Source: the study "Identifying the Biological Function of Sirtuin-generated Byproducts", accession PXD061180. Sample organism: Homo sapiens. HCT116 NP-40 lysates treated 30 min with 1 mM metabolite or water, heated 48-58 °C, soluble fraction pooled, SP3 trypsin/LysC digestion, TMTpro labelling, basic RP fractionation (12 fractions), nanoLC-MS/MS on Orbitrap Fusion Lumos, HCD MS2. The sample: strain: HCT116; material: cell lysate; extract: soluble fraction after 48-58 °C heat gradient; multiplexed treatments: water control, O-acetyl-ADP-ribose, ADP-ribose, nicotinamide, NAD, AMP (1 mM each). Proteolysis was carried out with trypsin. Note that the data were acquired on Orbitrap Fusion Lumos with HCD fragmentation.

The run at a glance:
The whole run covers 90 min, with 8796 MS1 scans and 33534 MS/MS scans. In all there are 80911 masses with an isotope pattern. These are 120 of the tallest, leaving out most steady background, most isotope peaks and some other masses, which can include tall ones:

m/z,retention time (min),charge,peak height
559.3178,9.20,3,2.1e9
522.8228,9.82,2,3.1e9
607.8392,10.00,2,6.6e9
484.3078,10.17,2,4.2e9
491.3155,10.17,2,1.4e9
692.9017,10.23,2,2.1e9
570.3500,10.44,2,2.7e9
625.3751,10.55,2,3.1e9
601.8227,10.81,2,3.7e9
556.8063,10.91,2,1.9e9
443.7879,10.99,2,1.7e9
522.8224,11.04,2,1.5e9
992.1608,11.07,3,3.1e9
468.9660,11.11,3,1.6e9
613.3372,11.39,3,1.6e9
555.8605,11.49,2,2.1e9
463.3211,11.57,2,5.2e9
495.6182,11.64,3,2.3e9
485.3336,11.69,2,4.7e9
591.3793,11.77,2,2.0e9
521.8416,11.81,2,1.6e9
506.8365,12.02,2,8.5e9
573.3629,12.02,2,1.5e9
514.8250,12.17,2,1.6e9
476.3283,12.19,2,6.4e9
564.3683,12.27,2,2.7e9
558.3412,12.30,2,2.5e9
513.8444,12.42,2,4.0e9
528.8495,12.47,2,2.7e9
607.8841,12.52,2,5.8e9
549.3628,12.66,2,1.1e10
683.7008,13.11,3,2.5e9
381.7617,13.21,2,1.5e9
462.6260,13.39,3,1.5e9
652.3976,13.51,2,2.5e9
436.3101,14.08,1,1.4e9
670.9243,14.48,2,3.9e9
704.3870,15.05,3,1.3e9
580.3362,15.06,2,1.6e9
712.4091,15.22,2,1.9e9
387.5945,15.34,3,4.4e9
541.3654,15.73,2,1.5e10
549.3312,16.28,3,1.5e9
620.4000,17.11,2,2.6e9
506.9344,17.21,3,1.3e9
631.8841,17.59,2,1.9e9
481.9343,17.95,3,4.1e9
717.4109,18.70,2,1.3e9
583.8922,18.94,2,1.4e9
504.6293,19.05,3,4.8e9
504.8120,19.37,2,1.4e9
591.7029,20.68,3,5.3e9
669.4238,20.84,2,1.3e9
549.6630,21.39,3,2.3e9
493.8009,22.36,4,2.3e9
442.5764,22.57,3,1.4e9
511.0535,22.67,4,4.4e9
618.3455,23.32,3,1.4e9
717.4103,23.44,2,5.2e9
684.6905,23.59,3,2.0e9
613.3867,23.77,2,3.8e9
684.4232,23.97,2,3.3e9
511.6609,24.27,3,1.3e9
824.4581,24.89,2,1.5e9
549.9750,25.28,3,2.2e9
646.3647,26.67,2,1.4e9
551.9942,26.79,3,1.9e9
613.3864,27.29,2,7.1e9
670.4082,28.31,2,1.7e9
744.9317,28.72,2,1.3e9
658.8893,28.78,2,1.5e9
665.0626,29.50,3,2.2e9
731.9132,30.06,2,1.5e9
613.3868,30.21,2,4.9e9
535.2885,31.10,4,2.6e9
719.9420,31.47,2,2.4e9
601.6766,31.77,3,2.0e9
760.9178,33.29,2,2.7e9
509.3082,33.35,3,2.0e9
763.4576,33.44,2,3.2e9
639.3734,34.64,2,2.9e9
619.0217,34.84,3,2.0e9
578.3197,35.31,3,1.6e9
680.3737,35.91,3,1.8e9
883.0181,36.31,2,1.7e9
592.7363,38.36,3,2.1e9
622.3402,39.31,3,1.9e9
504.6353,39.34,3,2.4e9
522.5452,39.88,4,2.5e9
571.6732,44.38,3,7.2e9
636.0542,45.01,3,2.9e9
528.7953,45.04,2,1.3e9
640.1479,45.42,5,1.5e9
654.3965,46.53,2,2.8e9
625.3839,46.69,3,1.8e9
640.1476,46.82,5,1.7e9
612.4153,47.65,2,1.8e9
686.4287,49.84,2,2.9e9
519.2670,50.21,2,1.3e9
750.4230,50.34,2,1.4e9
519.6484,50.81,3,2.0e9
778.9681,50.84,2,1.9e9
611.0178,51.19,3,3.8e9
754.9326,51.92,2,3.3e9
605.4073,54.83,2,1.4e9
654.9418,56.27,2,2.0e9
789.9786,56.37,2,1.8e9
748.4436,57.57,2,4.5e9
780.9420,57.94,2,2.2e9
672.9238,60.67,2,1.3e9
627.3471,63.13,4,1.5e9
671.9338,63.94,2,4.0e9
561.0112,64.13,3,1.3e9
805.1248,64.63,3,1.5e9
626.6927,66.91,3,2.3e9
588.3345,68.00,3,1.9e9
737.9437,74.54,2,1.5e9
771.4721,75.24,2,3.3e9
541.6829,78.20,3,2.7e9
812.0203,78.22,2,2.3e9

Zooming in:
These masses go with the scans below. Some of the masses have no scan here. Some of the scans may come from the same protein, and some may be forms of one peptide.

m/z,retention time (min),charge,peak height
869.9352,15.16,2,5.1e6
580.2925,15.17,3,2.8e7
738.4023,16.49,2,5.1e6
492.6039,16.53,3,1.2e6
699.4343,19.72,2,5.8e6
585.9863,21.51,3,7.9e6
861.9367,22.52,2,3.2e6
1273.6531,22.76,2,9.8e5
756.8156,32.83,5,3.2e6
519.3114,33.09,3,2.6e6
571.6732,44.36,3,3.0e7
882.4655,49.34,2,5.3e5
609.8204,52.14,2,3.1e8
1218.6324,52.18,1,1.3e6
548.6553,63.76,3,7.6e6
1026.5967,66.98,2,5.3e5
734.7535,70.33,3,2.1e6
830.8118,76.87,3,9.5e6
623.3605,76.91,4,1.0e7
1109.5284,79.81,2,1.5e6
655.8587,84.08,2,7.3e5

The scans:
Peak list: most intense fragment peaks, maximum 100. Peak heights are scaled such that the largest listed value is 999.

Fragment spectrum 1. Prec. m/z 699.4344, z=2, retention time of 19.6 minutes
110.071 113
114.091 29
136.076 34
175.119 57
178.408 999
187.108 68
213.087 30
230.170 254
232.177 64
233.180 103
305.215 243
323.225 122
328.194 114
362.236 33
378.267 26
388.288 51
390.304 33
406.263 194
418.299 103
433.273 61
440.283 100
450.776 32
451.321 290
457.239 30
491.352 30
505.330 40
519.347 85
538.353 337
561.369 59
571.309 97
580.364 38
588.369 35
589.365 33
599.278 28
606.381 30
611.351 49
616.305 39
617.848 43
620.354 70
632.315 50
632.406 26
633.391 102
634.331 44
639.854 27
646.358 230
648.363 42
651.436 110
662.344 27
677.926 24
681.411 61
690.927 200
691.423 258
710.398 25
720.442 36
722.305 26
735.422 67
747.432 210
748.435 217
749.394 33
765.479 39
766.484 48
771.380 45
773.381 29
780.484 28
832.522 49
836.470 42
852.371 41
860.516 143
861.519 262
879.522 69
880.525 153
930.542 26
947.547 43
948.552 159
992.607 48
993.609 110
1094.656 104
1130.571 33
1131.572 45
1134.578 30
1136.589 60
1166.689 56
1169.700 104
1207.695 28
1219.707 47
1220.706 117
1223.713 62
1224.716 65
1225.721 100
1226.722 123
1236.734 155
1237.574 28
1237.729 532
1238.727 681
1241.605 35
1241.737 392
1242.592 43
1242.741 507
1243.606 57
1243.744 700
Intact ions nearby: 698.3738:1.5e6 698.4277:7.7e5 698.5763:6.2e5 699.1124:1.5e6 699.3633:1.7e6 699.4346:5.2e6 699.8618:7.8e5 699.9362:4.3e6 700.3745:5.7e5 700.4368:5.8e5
Best match: [TMTpro]-TVQNLSK[TMTpro] (strong)
Peak labels: y1 at 451.321, y2 at 538.353, y3 at 651.436, y4 at 765.479, y6 at 992.607, b1 at 406.263, b2 at 505.330, b3 at 633.391, b4 at 747.432, b5 at 860.516, b6 at 947.547, a1 at 378.267, a5 at 832.522, parent-NH3^2+ at 690.927, tag ion at 305.215, parent-NH3^2+ isotope at 691.423

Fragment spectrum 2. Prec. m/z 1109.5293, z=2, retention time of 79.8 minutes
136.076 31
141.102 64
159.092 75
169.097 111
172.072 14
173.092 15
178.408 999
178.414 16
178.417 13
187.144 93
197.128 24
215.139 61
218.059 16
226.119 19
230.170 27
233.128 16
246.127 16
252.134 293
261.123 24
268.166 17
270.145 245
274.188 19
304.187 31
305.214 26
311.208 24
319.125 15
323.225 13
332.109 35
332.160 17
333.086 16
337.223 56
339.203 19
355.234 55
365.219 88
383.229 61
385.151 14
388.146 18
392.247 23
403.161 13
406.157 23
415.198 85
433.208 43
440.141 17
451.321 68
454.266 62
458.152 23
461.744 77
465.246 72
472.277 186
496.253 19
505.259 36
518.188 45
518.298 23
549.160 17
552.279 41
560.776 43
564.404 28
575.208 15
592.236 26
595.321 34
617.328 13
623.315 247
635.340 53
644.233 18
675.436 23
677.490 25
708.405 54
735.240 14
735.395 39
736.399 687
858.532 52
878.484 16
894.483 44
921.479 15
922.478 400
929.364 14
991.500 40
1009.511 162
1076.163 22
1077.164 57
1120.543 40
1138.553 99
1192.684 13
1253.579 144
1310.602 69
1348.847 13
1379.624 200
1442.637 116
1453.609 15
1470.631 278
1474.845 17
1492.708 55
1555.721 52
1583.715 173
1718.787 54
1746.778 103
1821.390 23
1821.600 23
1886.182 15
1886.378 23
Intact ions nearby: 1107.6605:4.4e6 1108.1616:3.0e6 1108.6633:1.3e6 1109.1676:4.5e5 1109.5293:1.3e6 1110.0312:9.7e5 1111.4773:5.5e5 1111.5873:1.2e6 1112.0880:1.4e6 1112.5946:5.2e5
Best match: [TMTpro]-C[Carbamidomethyl]SAIWSEDGC[Carbamidomethyl]IYPATIA (very strong)
Peak labels: y3 at 304.187, y5 at 472.277, y6 at 635.340, b1 at 465.246, b2 at 552.279, b3 at 623.315, b4 at 736.399, b5 at 922.478, b6 at 1009.511, b7 at 1138.553, b8 at 1253.579, b9 at 1310.602, b10 at 1470.631, b11 at 1583.715, b12 at 1746.778, y5-H2O at 454.266, y6-H2O at 617.328, b6-H2O at 991.500, b7-H2O at 1120.543, a3 at 595.321, a4 at 708.405, a5 at 894.483, a10 at 1442.637, a11 at 1555.721, a12 at 1718.787, int(PA-CO) at 141.102, int(PA) at 169.097, int(AT) at 173.092, int(TI-CO) at 187.144, int(TI-H2O) at 197.128, int(TI) at 215.139, int(GC[Carbamidomethyl]) at 218.059, int(YP-CO) at 233.128, int(PAT-H2O) at 252.134, int(YP) at 261.123, int(PAT) at 270.145, int(SED) at 332.109, int(YPA) at 332.160, int(DGC[Carbamidomethyl]) at 333.086, int(PATI) at 383.229, int(WSE-H2O) at 385.151, int(WSE) at 403.161, int(YPAT) at 433.208, int(WSED) at 518.188, imm Y at 136.076, imm W at 159.092, tag ion at 305.214

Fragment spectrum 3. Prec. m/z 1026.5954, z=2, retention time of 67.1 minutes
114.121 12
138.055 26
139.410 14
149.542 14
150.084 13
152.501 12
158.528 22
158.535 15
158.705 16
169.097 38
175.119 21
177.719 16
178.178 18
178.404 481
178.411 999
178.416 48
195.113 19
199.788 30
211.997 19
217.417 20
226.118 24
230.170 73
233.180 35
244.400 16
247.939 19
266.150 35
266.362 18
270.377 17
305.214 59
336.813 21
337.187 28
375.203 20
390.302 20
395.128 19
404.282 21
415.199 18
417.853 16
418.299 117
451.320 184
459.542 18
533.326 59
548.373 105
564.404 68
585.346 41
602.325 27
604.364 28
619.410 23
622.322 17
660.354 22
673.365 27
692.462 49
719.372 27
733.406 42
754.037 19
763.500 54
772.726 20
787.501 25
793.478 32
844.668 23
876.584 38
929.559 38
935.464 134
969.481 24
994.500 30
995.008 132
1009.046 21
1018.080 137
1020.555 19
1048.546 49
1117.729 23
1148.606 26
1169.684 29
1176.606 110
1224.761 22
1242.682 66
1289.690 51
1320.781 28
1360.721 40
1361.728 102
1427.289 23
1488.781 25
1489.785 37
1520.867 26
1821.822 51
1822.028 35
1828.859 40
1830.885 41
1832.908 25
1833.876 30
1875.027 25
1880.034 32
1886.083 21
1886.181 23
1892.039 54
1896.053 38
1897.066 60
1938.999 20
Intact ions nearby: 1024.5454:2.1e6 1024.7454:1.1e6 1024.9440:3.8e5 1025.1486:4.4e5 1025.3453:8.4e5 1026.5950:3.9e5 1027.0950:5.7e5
Best match: [TMTpro]-LDAESDLQLAQIK[TMTpro] (very strong)
Peak labels: y1 at 451.320, y2 at 564.404, y3 at 692.462, y4 at 763.500, y5 at 876.584, y7 at 1117.729, b1 at 418.299, b2 at 533.326, b3 at 604.364, b4 at 733.406, b6 at 935.464, b7 at 1048.546, b8 at 1176.606, b9 at 1289.690, b10 at 1360.721, b11 at 1488.781, a1 at 390.302, a7 at 1020.555, a8 at 1148.606, parent-NH3^2+ at 1018.080, tag ion at 305.214, b11 isotope at 1489.785

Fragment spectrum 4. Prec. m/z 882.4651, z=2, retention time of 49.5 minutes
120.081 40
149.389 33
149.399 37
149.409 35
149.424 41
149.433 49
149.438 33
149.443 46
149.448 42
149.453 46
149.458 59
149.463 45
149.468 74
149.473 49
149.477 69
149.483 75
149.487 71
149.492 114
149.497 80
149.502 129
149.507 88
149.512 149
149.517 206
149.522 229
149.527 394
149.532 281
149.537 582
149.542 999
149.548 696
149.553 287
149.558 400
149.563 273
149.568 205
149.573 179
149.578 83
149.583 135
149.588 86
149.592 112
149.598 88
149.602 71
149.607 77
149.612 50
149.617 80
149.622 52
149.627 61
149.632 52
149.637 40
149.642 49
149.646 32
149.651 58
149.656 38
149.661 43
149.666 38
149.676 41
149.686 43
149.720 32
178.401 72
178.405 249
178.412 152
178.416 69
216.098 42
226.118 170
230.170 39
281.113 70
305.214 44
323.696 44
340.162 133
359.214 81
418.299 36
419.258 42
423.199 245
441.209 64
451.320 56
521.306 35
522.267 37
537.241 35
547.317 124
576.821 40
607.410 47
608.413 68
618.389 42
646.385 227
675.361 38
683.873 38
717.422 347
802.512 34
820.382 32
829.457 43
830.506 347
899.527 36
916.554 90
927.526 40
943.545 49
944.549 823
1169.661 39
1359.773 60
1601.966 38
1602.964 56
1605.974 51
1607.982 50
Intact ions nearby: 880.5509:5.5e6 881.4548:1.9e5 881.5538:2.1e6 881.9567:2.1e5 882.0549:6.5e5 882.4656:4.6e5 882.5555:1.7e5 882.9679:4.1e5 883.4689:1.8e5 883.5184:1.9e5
Best match: [TMTpro]-NQVALNPQNTVFD (very strong)
Peak labels: y2 at 281.113, y7 at 820.382, b1 at 419.258, b2 at 547.317, b3 at 646.385, b4 at 717.422, b5 at 830.506, b6 at 944.549, b8 at 1169.661, b6-NH3 at 927.526, a3 at 618.389, a5 at 802.512, a6 at 916.554, imm F at 120.081, tag ion at 305.214

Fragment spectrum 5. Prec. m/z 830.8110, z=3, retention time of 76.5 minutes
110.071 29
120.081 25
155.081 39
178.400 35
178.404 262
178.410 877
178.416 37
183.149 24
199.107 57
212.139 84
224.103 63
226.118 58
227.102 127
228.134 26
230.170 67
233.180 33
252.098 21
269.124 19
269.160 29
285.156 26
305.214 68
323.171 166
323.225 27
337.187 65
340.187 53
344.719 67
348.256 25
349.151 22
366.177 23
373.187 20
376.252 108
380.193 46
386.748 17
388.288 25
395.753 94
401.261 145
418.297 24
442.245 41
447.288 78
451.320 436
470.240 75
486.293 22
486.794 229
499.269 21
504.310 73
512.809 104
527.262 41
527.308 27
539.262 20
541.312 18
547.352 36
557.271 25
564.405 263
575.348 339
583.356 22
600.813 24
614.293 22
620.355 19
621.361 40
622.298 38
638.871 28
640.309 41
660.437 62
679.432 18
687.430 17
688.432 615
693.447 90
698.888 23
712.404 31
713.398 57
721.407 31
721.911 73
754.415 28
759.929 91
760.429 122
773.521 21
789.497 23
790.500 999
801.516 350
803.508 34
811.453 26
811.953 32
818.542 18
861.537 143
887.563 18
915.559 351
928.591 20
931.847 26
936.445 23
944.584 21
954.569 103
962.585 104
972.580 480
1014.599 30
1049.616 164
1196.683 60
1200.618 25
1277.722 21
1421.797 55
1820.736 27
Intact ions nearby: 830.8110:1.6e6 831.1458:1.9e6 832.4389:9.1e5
Best match: [TMTpro]-AAGALLNGPPQFSTAPEIK[TMTpro] (very strong)
Peak labels: y1 at 451.320, y2 at 564.405, y3 at 693.447, y4 at 790.500, y4^2+ at 395.753, y5 at 861.537, y6 at 962.585, y7 at 1049.616, y8 at 1196.683, y10 at 1421.797, y11^2+ at 759.929, b1 at 376.252, b2 at 447.288, b3 at 504.310, b4 at 575.348, b5 at 688.432, b6 at 801.516, b7 at 915.559, b8 at 972.580, y4-H2O^2+ at 386.748, b8-H2O at 954.569, b11-NH3 at 1277.722, a1 at 348.256, a4 at 547.352, a5 at 660.437, a6 at 773.521, a7 at 887.563, a8 at 944.584, int(GP) at 155.081, int(PE-CO) at 199.107, int(PQ) at 226.118, int(PE) at 227.102, int(LN) at 228.134, int(NGP) at 269.124, int(LNG) at 285.156, int(PPQ) at 323.171, int(PEI) at 340.187, int(NGPP) at 366.177, int(PQF) at 373.187, int(GPPQ) at 380.193, int(PPQF) at 470.240, int(PPQFS) at 557.271, imm F at 120.081, tag ion at 305.214, y11^2+ isotope at 760.429

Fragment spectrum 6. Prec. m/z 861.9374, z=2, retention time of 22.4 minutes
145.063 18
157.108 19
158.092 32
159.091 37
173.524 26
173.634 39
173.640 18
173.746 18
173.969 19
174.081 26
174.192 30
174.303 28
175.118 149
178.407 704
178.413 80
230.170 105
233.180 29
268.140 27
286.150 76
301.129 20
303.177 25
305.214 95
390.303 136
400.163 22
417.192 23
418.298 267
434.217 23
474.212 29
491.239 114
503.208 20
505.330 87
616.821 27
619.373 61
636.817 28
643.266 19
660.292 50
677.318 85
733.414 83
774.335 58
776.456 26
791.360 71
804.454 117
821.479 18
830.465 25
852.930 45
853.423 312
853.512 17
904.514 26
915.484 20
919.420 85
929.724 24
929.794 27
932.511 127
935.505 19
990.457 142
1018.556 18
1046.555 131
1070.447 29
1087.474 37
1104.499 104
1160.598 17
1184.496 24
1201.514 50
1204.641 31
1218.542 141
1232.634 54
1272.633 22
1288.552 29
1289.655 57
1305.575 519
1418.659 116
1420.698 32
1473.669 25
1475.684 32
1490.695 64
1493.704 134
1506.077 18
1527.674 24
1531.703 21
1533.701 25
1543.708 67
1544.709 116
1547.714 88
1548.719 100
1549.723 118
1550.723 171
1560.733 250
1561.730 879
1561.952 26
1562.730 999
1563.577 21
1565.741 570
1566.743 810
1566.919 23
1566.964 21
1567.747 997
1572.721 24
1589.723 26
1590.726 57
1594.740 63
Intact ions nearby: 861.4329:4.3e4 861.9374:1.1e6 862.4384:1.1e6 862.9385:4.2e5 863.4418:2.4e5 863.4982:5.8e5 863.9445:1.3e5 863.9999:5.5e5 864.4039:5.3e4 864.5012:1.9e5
Best match: [TMTpro]-LSNNAQNWGMQR (very strong)
Peak labels: y1 at 175.118, y2 at 303.177, y3 at 434.217, y4 at 491.239, y5 at 677.318, y6 at 791.360, y7 at 919.420, y8 at 990.457, y9 at 1104.499, y10 at 1218.542, y11 at 1305.575, b1 at 418.298, b2 at 505.330, b3 at 619.373, b4 at 733.414, b5 at 804.454, b6 at 932.511, b7 at 1046.555, b8 at 1232.634, b9 at 1289.655, b10 at 1420.698, y1-H2O at 157.108, y1-NH3 at 158.092, y2-NH3 at 286.150, y3-NH3 at 417.192, y4-NH3 at 474.212, y5-NH3 at 660.292, y6-NH3 at 774.335, y9-NH3 at 1087.474, y10-NH3 at 1201.514, y11-NH3 at 1288.552, b6-NH3 at 915.484, b9-NH3 at 1272.633, a1 at 390.303, a5 at 776.456, a6 at 904.514, a7 at 1018.556, a8 at 1204.641, parent-H2O^2+ at 852.930, parent-NH3^2+ at 853.423, int(WGMQ) at 503.208, imm W at 159.091, tag ion at 305.214

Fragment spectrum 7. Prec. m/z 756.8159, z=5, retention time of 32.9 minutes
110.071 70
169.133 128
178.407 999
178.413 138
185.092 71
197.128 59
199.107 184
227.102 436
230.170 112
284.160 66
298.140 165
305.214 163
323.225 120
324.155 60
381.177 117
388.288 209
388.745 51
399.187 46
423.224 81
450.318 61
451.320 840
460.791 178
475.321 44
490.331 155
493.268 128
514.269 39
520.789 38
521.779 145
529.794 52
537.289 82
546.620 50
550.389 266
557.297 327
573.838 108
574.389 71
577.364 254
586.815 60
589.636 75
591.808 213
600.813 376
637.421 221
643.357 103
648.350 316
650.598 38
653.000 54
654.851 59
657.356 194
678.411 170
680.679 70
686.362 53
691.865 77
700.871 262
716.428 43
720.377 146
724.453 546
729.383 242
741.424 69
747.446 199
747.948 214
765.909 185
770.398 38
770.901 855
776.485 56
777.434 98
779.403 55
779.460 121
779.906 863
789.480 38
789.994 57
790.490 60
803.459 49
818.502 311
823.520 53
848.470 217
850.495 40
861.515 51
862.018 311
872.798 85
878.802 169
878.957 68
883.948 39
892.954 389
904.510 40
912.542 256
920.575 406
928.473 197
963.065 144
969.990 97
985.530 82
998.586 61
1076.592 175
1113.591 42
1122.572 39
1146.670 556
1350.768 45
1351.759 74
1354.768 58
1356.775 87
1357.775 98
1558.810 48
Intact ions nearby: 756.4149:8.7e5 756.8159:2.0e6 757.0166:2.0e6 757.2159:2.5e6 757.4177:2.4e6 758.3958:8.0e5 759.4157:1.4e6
Best match: [TMTpro]-ETLEAHGASISGTPEATTSGK[TMTpro]PEPVSSVK[TMTpro] (very strong)
Peak labels: y1 at 451.320, y2 at 550.389, y3 at 637.421, y4 at 724.453, y5 at 823.520, y6 at 920.575, y6^2+ at 460.791, y8 at 1146.670, y8^2+ at 573.838, y9^2+ at 789.994, y10^2+ at 818.502, y11^2+ at 862.018, y12^2+ at 912.542, y13^2+ at 963.065, y14^2+ at 998.586, y16^3+ at 741.424, b4 at 777.434, b5 at 848.470, b6 at 985.530, b6^2+ at 493.268, b7^2+ at 521.779, b8 at 1113.591, b8^2+ at 557.297, b9^2+ at 600.813, b10^2+ at 657.356, b11^2+ at 700.871, b12^2+ at 729.383, b13 at 1558.810, b13^2+ at 779.906, b15^2+ at 892.954, b16^2+ at 928.473, b21^3+ at 878.802, b9-H2O^2+ at 591.808, b10-H2O^2+ at 648.350, b11-H2O^2+ at 691.865, b12-H2O^2+ at 720.377, b13-H2O^2+ at 770.901, b15-H2O^2+ at 883.948, b17-H2O^2+ at 969.990, int(PV-CO) at 169.133, int(PV) at 197.128, int(TP) at 199.107, int(PE) at 227.102, int(PVS) at 284.160, int(PEA) at 298.140, int(PEP) at 324.155, int(TPEA) at 399.187, int(PEPV) at 423.224, int(GK[TMTpro]) at 490.331, int(SGK[TMTpro]) at 577.364, int(TSGK[TMTpro]) at 678.411, int(GK[TMTpro]PE) at 716.428, imm H at 110.071, tag ion at 305.214, y9^2+ isotope at 790.490

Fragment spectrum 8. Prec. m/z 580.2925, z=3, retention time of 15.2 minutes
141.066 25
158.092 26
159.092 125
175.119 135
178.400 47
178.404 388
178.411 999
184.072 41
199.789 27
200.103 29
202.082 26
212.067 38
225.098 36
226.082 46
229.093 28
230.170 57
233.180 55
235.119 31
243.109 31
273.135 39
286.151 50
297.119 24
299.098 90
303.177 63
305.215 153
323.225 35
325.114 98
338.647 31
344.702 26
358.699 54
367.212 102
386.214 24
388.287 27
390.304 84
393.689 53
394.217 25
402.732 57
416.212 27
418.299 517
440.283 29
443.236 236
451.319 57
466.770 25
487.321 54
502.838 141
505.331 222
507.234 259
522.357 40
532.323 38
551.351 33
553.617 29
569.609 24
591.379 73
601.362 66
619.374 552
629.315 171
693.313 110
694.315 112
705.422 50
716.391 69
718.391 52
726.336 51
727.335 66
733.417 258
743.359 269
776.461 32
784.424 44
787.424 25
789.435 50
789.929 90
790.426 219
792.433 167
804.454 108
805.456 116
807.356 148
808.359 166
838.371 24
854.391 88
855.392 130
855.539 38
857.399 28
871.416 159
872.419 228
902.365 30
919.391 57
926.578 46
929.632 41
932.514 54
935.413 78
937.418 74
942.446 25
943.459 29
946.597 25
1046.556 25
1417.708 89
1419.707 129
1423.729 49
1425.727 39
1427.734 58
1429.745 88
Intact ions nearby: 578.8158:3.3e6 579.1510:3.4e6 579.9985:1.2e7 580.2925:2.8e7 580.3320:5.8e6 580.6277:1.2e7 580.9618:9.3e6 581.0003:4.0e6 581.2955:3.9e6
Against scan 6, the neutral mass is about 16.00 Da heavier. Recurring here: that scan's b2, b3, b4, b5, b6, b7, y1 and y2. Shifted by that mass: that scan's y4 to 507.234, y5 to 693.313, y6 to 807.356, y7 to 935.413.
Best match: [TMTpro]-LSNNAQNWGM[Oxidation]QR (very strong)
Peak labels: y1 at 175.119, y2 at 303.177, y4 at 507.234, y5 at 693.313, y6 at 807.356, y7 at 935.413, b1 at 418.299, b2 at 505.331, b3 at 619.374, b4 at 733.417, b5 at 804.454, b6 at 932.514, b7 at 1046.556, y1-NH3 at 158.092, y2-NH3 at 286.151, y3-CH4SO at 386.214, y4-CH4SO at 443.236, y5-CH4SO at 629.315, y5-NH3^2+ at 338.647, y6-CH4SO at 743.359, y7-CH4SO at 871.416, b2-H2O at 487.321, b3-H2O at 601.362, b4-NH3 at 716.391, b5-NH3 at 787.424, a1 at 390.304, a3 at 591.379, a4 at 705.422, a5 at 776.461, imm W at 159.092, tag ion at 305.215

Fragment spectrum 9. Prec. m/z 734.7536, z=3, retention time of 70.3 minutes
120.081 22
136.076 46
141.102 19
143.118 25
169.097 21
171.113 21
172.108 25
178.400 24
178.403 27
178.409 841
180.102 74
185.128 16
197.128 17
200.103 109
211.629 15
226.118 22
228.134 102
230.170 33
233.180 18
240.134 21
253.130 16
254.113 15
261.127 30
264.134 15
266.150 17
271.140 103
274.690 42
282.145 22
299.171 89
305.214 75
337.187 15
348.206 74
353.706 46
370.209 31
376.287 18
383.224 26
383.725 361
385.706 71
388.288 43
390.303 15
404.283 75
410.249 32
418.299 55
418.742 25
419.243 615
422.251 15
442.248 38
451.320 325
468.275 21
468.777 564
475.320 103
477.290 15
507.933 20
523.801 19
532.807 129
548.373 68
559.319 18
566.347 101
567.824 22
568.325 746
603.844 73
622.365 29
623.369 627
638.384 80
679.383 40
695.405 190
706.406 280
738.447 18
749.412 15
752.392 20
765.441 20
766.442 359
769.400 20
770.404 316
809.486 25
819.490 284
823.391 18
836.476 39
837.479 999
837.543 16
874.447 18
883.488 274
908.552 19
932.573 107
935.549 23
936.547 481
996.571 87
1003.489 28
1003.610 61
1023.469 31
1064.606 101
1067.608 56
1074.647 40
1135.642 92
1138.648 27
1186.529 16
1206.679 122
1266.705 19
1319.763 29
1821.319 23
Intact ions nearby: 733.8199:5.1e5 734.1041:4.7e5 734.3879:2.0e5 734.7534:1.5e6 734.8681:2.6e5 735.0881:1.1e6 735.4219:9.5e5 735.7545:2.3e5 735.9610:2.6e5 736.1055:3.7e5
Best match: [TMTpro]-VAYGAAVQAAILM[Oxidation]GDK[TMTpro] (very strong)
Peak labels: y1 at 451.320, y2 at 566.347, y3 at 623.369, y4 at 770.404, y4^2+ at 385.706, y5 at 883.488, y5^2+ at 442.248, y6 at 996.571, y7 at 1067.608, y8 at 1138.648, y9 at 1266.705, b1 at 404.283, b2 at 475.320, b3 at 638.384, b4 at 695.405, b5 at 766.442, b6 at 837.479, b7 at 936.547, b8 at 1064.606, b9 at 1135.642, b10 at 1206.679, b11 at 1319.763, y4-CH4SO at 706.406, y4-H2O at 752.392, y4-CH4SO^2+ at 353.706, y5-CH4SO at 819.490, y5-CH4SO^2+ at 410.249, y6-CH4SO at 932.573, y7-CH4SO at 1003.610, y8-CH4SO at 1074.647, a1 at 376.287, a5 at 738.447, a6 at 809.486, a7 at 908.552, int(AV-CO) at 143.118, int(AV) at 171.113, int(QA-CO) at 172.108, int(AI) at 185.128, int(QA) at 200.103, int(VQ) at 228.134, int(LM[Oxidation]) at 261.127, int(QAA) at 271.140, int(AVQ) at 299.171, int(AAVQ) at 370.209, imm Y at 136.076, tag ion at 305.214

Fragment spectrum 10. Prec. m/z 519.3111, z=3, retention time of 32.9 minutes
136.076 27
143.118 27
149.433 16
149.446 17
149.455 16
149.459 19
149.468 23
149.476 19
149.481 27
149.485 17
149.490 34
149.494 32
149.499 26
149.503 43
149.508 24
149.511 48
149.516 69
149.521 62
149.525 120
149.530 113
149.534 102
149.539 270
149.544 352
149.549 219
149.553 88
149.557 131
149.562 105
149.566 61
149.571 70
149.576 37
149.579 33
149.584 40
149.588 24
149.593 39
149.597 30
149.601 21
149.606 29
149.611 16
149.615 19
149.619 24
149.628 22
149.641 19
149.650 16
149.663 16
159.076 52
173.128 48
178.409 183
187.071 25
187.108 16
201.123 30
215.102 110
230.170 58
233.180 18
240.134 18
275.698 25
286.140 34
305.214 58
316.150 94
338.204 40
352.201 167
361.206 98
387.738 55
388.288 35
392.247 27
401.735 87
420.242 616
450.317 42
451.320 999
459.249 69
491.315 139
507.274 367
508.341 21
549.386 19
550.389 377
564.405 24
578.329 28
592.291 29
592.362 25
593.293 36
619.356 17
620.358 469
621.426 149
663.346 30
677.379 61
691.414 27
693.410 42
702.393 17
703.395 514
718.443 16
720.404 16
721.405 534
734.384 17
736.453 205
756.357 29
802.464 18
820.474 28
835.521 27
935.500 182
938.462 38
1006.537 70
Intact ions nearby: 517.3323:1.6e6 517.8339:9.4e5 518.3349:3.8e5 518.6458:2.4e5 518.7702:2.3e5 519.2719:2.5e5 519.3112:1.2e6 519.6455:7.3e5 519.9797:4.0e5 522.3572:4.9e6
Best match: [TMTpro]-SDLTVDAVK[TMTpro] (very strong)
Peak labels: y1 at 451.320, y2 at 550.389, y2^2+ at 275.698, y3 at 621.426, y4 at 736.453, y5 at 835.521, b1 at 392.247, b2 at 507.274, b3 at 620.358, b4 at 721.405, b5 at 820.474, b6 at 935.500, b7 at 1006.537, y4-H2O at 718.443, b4-H2O at 703.395, b5-H2O at 802.464, a3 at 592.362, a4 at 693.410, int(DA-CO) at 159.076, int(TV-CO) at 173.128, int(DA) at 187.071, int(VD-CO) at 187.108, int(TV) at 201.123, int(VD) at 215.102, int(VDA) at 286.140, int(TVD) at 316.150, tag ion at 305.214

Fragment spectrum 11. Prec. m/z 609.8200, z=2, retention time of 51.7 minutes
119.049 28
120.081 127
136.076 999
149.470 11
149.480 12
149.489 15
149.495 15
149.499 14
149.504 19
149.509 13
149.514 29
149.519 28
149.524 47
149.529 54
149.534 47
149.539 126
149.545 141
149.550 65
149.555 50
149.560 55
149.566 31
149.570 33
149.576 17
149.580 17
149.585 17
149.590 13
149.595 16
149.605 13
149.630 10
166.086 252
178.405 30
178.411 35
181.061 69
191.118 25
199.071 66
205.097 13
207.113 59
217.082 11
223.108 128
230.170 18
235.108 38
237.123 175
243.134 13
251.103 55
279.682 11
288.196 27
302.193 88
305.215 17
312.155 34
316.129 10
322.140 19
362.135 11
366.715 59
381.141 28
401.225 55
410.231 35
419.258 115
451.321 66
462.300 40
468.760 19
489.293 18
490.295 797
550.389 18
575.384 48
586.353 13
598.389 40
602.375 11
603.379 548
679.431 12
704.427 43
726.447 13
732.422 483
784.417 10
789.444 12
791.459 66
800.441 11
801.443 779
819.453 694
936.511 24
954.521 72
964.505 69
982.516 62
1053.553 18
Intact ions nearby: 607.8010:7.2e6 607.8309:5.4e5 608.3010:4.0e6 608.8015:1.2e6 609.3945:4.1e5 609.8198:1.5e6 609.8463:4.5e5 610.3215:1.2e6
Best match: [TMTpro]-NALESYAF (very strong)
Peak labels: y1 at 166.086, y2 at 237.123, b1 at 419.258, b2 at 490.295, b3 at 603.379, b4 at 732.422, b5 at 819.453, b6 at 982.516, b7 at 1053.553, b3-NH3 at 586.353, b5-H2O at 801.443, b6-H2O at 964.505, a2 at 462.300, a3 at 575.384, a4 at 704.427, a5 at 791.459, a6 at 954.521, int(ES-H2O) at 199.071, int(YA-CO) at 207.113, int(ES) at 217.082, int(SY-CO) at 223.108, int(YA) at 235.108, int(LE) at 243.134, int(SY) at 251.103, int(SYA) at 322.140, imm F at 120.081, imm Y at 136.076, tag ion at 305.215

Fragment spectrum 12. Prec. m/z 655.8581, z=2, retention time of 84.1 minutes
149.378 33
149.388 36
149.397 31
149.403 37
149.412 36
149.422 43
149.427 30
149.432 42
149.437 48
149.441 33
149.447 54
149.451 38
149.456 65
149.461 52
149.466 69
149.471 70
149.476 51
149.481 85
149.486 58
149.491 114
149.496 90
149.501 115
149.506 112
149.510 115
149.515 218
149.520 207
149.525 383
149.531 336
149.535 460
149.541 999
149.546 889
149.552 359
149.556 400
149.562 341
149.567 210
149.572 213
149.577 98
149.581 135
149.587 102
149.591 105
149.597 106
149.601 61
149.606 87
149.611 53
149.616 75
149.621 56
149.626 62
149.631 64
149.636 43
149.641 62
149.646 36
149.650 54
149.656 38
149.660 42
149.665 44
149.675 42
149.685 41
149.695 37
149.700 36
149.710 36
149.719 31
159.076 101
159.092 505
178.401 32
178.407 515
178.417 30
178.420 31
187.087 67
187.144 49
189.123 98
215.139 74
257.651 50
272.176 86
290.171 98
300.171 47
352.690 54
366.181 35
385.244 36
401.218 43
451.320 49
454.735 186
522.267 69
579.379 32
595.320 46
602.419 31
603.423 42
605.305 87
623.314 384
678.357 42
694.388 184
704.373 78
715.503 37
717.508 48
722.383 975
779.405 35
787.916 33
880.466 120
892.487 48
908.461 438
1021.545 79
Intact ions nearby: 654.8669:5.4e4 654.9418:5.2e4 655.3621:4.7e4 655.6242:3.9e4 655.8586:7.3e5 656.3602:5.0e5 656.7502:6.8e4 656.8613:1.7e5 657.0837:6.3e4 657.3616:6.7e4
Best match: [TMTpro]-GC[Carbamidomethyl]TVWLTGL (very strong)
Peak labels: y2 at 189.123, y3 at 290.171, b2 at 522.267, b3 at 623.314, b4 at 722.383, b5 at 908.461, b6 at 1021.545, y4-H2O at 385.244, b3-H2O at 605.305, b4-H2O at 704.373, a3 at 595.320, a4 at 694.388, a5 at 880.466, int(WLT) at 401.218, imm W at 159.092

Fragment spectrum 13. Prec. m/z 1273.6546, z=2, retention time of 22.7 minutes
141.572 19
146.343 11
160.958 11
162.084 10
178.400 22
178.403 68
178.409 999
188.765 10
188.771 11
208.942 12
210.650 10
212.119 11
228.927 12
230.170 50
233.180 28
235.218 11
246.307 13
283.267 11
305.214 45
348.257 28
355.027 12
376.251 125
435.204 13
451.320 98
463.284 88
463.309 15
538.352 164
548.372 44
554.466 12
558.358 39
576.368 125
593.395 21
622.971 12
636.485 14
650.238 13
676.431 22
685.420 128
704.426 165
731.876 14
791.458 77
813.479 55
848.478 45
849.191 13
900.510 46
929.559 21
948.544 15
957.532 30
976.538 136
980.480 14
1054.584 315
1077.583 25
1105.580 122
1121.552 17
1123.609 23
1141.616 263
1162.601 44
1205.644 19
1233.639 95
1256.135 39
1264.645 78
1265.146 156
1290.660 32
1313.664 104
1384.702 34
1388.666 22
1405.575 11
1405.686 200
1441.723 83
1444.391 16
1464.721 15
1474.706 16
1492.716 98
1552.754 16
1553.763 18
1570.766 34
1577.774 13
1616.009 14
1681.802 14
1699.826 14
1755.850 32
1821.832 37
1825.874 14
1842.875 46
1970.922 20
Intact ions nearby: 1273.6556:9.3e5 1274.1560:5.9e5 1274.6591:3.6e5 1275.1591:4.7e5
Best match: [TMTpro]-ASLQSGQEGAGDSPGSQFSK[TMTpro] (very strong)
Peak labels: y1 at 451.320, y2 at 538.352, y3 at 685.420, y4 at 813.479, y5 at 900.510, y6 at 957.532, y7 at 1054.584, y8 at 1141.616, y10 at 1313.664, y11 at 1384.702, y12 at 1441.723, y13 at 1570.766, y15 at 1755.850, y16 at 1842.875, y17 at 1970.922, b1 at 376.251, b2 at 463.284, b3 at 576.368, b4 at 704.426, b5 at 791.458, b6 at 848.478, b7 at 976.538, b8 at 1105.580, b9 at 1162.601, b10 at 1233.639, b11 at 1290.660, b12 at 1405.686, b13 at 1492.716, y8-H2O at 1123.609, y13-H2O at 1552.754, y14-NH3 at 1681.802, b3-H2O at 558.358, b12-NH3 at 1388.666, b13-H2O at 1474.706, a1 at 348.257, a3 at 548.372, a4 at 676.431, a7 at 948.544, a8 at 1077.583, a10 at 1205.644, a13 at 1464.721, parent-H2O^2+ at 1264.645, parent-NH3^2+ at 1265.146, tag ion at 305.214, y13-H2O isotope at 1553.763

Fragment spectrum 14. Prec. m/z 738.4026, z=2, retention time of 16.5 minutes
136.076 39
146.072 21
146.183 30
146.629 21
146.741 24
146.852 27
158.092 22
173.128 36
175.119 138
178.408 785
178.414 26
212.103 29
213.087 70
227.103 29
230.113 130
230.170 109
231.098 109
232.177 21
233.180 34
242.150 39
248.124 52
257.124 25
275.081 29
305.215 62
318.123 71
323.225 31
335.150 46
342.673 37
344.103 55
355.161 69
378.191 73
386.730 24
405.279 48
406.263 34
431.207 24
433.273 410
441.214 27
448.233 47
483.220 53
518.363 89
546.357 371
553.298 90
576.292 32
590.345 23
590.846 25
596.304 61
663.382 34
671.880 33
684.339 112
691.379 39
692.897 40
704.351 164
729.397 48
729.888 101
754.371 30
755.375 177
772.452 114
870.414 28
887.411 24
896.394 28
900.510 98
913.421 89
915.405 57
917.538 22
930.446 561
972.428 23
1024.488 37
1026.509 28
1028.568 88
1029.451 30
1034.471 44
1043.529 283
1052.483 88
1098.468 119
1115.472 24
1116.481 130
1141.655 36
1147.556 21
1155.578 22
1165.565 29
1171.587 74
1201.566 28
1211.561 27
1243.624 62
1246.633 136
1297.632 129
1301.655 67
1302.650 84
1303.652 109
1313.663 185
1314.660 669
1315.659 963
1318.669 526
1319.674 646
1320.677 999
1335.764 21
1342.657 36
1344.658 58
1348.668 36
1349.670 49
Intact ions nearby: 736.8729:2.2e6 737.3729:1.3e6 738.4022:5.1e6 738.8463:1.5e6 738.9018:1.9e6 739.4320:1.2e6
Best match: [TMTpro]-QLPEQQLC[Carbamidomethyl]R (very strong)
Peak labels: y1 at 175.119, y2 at 335.150, y3 at 448.233, y4 at 576.292, y5 at 704.351, y7 at 930.446, y8 at 1043.529, b1 at 433.273, b2 at 546.357, b4 at 772.452, b5 at 900.510, b6 at 1028.568, b7 at 1141.655, y1-NH3 at 158.092, y2-NH3 at 318.123, y3-NH3 at 431.207, y7-NH3 at 913.421, y8-NH3 at 1026.509, a1 at 405.279, a2 at 518.363, parent-H2O^2+ at 729.397, parent-NH3^2+ at 729.888, int(PEQ) at 355.161, int(PEQQ) at 483.220, int(PEQQL) at 596.304, tag ion at 305.215

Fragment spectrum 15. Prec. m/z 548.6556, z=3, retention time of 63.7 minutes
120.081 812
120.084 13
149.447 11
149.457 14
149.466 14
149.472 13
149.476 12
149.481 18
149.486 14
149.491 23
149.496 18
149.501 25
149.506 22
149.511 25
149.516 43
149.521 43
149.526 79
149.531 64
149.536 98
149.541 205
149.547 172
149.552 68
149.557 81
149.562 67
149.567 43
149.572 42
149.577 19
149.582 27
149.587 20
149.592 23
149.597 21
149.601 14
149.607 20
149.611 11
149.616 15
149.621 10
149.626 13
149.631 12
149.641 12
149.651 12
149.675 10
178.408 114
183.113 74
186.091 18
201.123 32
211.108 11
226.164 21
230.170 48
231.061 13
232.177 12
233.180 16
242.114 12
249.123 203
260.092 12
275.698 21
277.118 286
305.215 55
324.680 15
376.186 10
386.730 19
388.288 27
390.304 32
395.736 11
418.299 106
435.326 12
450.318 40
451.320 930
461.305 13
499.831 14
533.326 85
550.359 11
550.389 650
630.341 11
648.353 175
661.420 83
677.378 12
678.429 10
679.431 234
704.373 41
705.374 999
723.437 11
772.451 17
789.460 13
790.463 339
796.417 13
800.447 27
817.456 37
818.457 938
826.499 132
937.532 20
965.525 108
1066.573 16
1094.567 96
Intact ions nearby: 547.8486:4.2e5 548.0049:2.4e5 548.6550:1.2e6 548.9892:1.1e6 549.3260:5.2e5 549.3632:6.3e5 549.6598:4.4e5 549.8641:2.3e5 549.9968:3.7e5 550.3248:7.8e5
Best match: [TMTpro]-IDDGIFEVK[TMTpro] (very strong)
Peak labels: y1 at 451.320, y1^2+ at 226.164, y2 at 550.389, y2^2+ at 275.698, y3 at 679.431, y4 at 826.499, b1 at 418.299, b2 at 533.326, b3 at 648.353, b4 at 705.374, b5 at 818.457, b6 at 965.525, b7 at 1094.567, y3-H2O at 661.420, b3-H2O at 630.341, b5-H2O at 800.447, a1 at 390.304, a4 at 677.378, a5 at 790.463, a6 at 937.532, a7 at 1066.573, int(DD) at 231.061, int(FE-CO) at 249.123, int(FE) at 277.118, int(FEV) at 376.186, imm F at 120.081, tag ion at 305.215

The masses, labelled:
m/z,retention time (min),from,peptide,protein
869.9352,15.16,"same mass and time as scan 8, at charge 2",[TMTpro]-LSNNAQNWGM[Oxidation]QR,PAPSS1
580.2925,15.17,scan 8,[TMTpro]-LSNNAQNWGM[Oxidation]QR,PAPSS1
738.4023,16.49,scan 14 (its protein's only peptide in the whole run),[TMTpro]-QLPEQQLC[Carbamidomethyl]R,MST1R (rests on one peptide)
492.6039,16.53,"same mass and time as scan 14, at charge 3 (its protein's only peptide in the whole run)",[TMTpro]-QLPEQQLC[Carbamidomethyl]R,MST1R (rests on one peptide)
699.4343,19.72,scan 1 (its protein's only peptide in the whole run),[TMTpro]-TVQNLSK[TMTpro],MGA (rests on one peptide)
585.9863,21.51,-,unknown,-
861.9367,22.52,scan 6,[TMTpro]-LSNNAQNWGMQR,PAPSS1
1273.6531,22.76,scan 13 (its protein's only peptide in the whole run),[TMTpro]-ASLQSGQEGAGDSPGSQFSK[TMTpro],FOXO1 (rests on one peptide)
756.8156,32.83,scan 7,[TMTpro]-ETLEAHGASISGTPEATTSGK[TMTpro]PEPVSSVK[TMTpro],GPRIN1
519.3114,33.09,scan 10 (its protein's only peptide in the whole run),[TMTpro]-SDLTVDAVK[TMTpro],RRP12 (rests on one peptide)
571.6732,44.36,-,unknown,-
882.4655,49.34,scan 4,[TMTpro]-NQVALNPQNTVFD,HSPA1A
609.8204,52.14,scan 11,[TMTpro]-NALESYAF,HSPA1A (or a close relative)
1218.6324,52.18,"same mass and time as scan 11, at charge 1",[TMTpro]-NALESYAF,HSPA1A (or a close relative)
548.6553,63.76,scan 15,[TMTpro]-IDDGIFEVK[TMTpro],HSPA1A (or a close relative)
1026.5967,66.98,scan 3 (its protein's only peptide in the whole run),[TMTpro]-LDAESDLQLAQIK[TMTpro],PSME4 (rests on one peptide)
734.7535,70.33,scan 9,[TMTpro]-VAYGAAVQAAILM[Oxidation]GDK[TMTpro],HSPA1A (or a close relative)
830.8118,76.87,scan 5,[TMTpro]-AAGALLNGPPQFSTAPEIK[TMTpro],CNOT3
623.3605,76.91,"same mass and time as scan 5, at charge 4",[TMTpro]-AAGALLNGPPQFSTAPEIK[TMTpro],CNOT3
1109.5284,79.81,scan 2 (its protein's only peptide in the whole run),[TMTpro]-C[Carbamidomethyl]SAIWSEDGC[Carbamidomethyl]IYPATIA,SMN1 (rests on one peptide)
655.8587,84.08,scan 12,[TMTpro]-GC[Carbamidomethyl]TVWLTGL,PAPSS1 (or a close relative)

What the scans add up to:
- Scans 4, 9, 11 and 15: 4 peptides of Heat shock 70 kDa protein 1A (HSPA1A, P0DMV8). These scans cover residues 57-69, 212-220, 369-384 and 540-547 of its 641 residues. 3 of the peptides could also come from a close relative.
- Scans 6, 8 and 12: 2 peptides of Bifunctional 3'-phosphoadenosine 5'-phosphosulfate synthase 1 (PAPSS1, O43252). These scans cover residues 13-24 and 52-60 of its 624 residues. 1 of the peptides could also come from a close relative.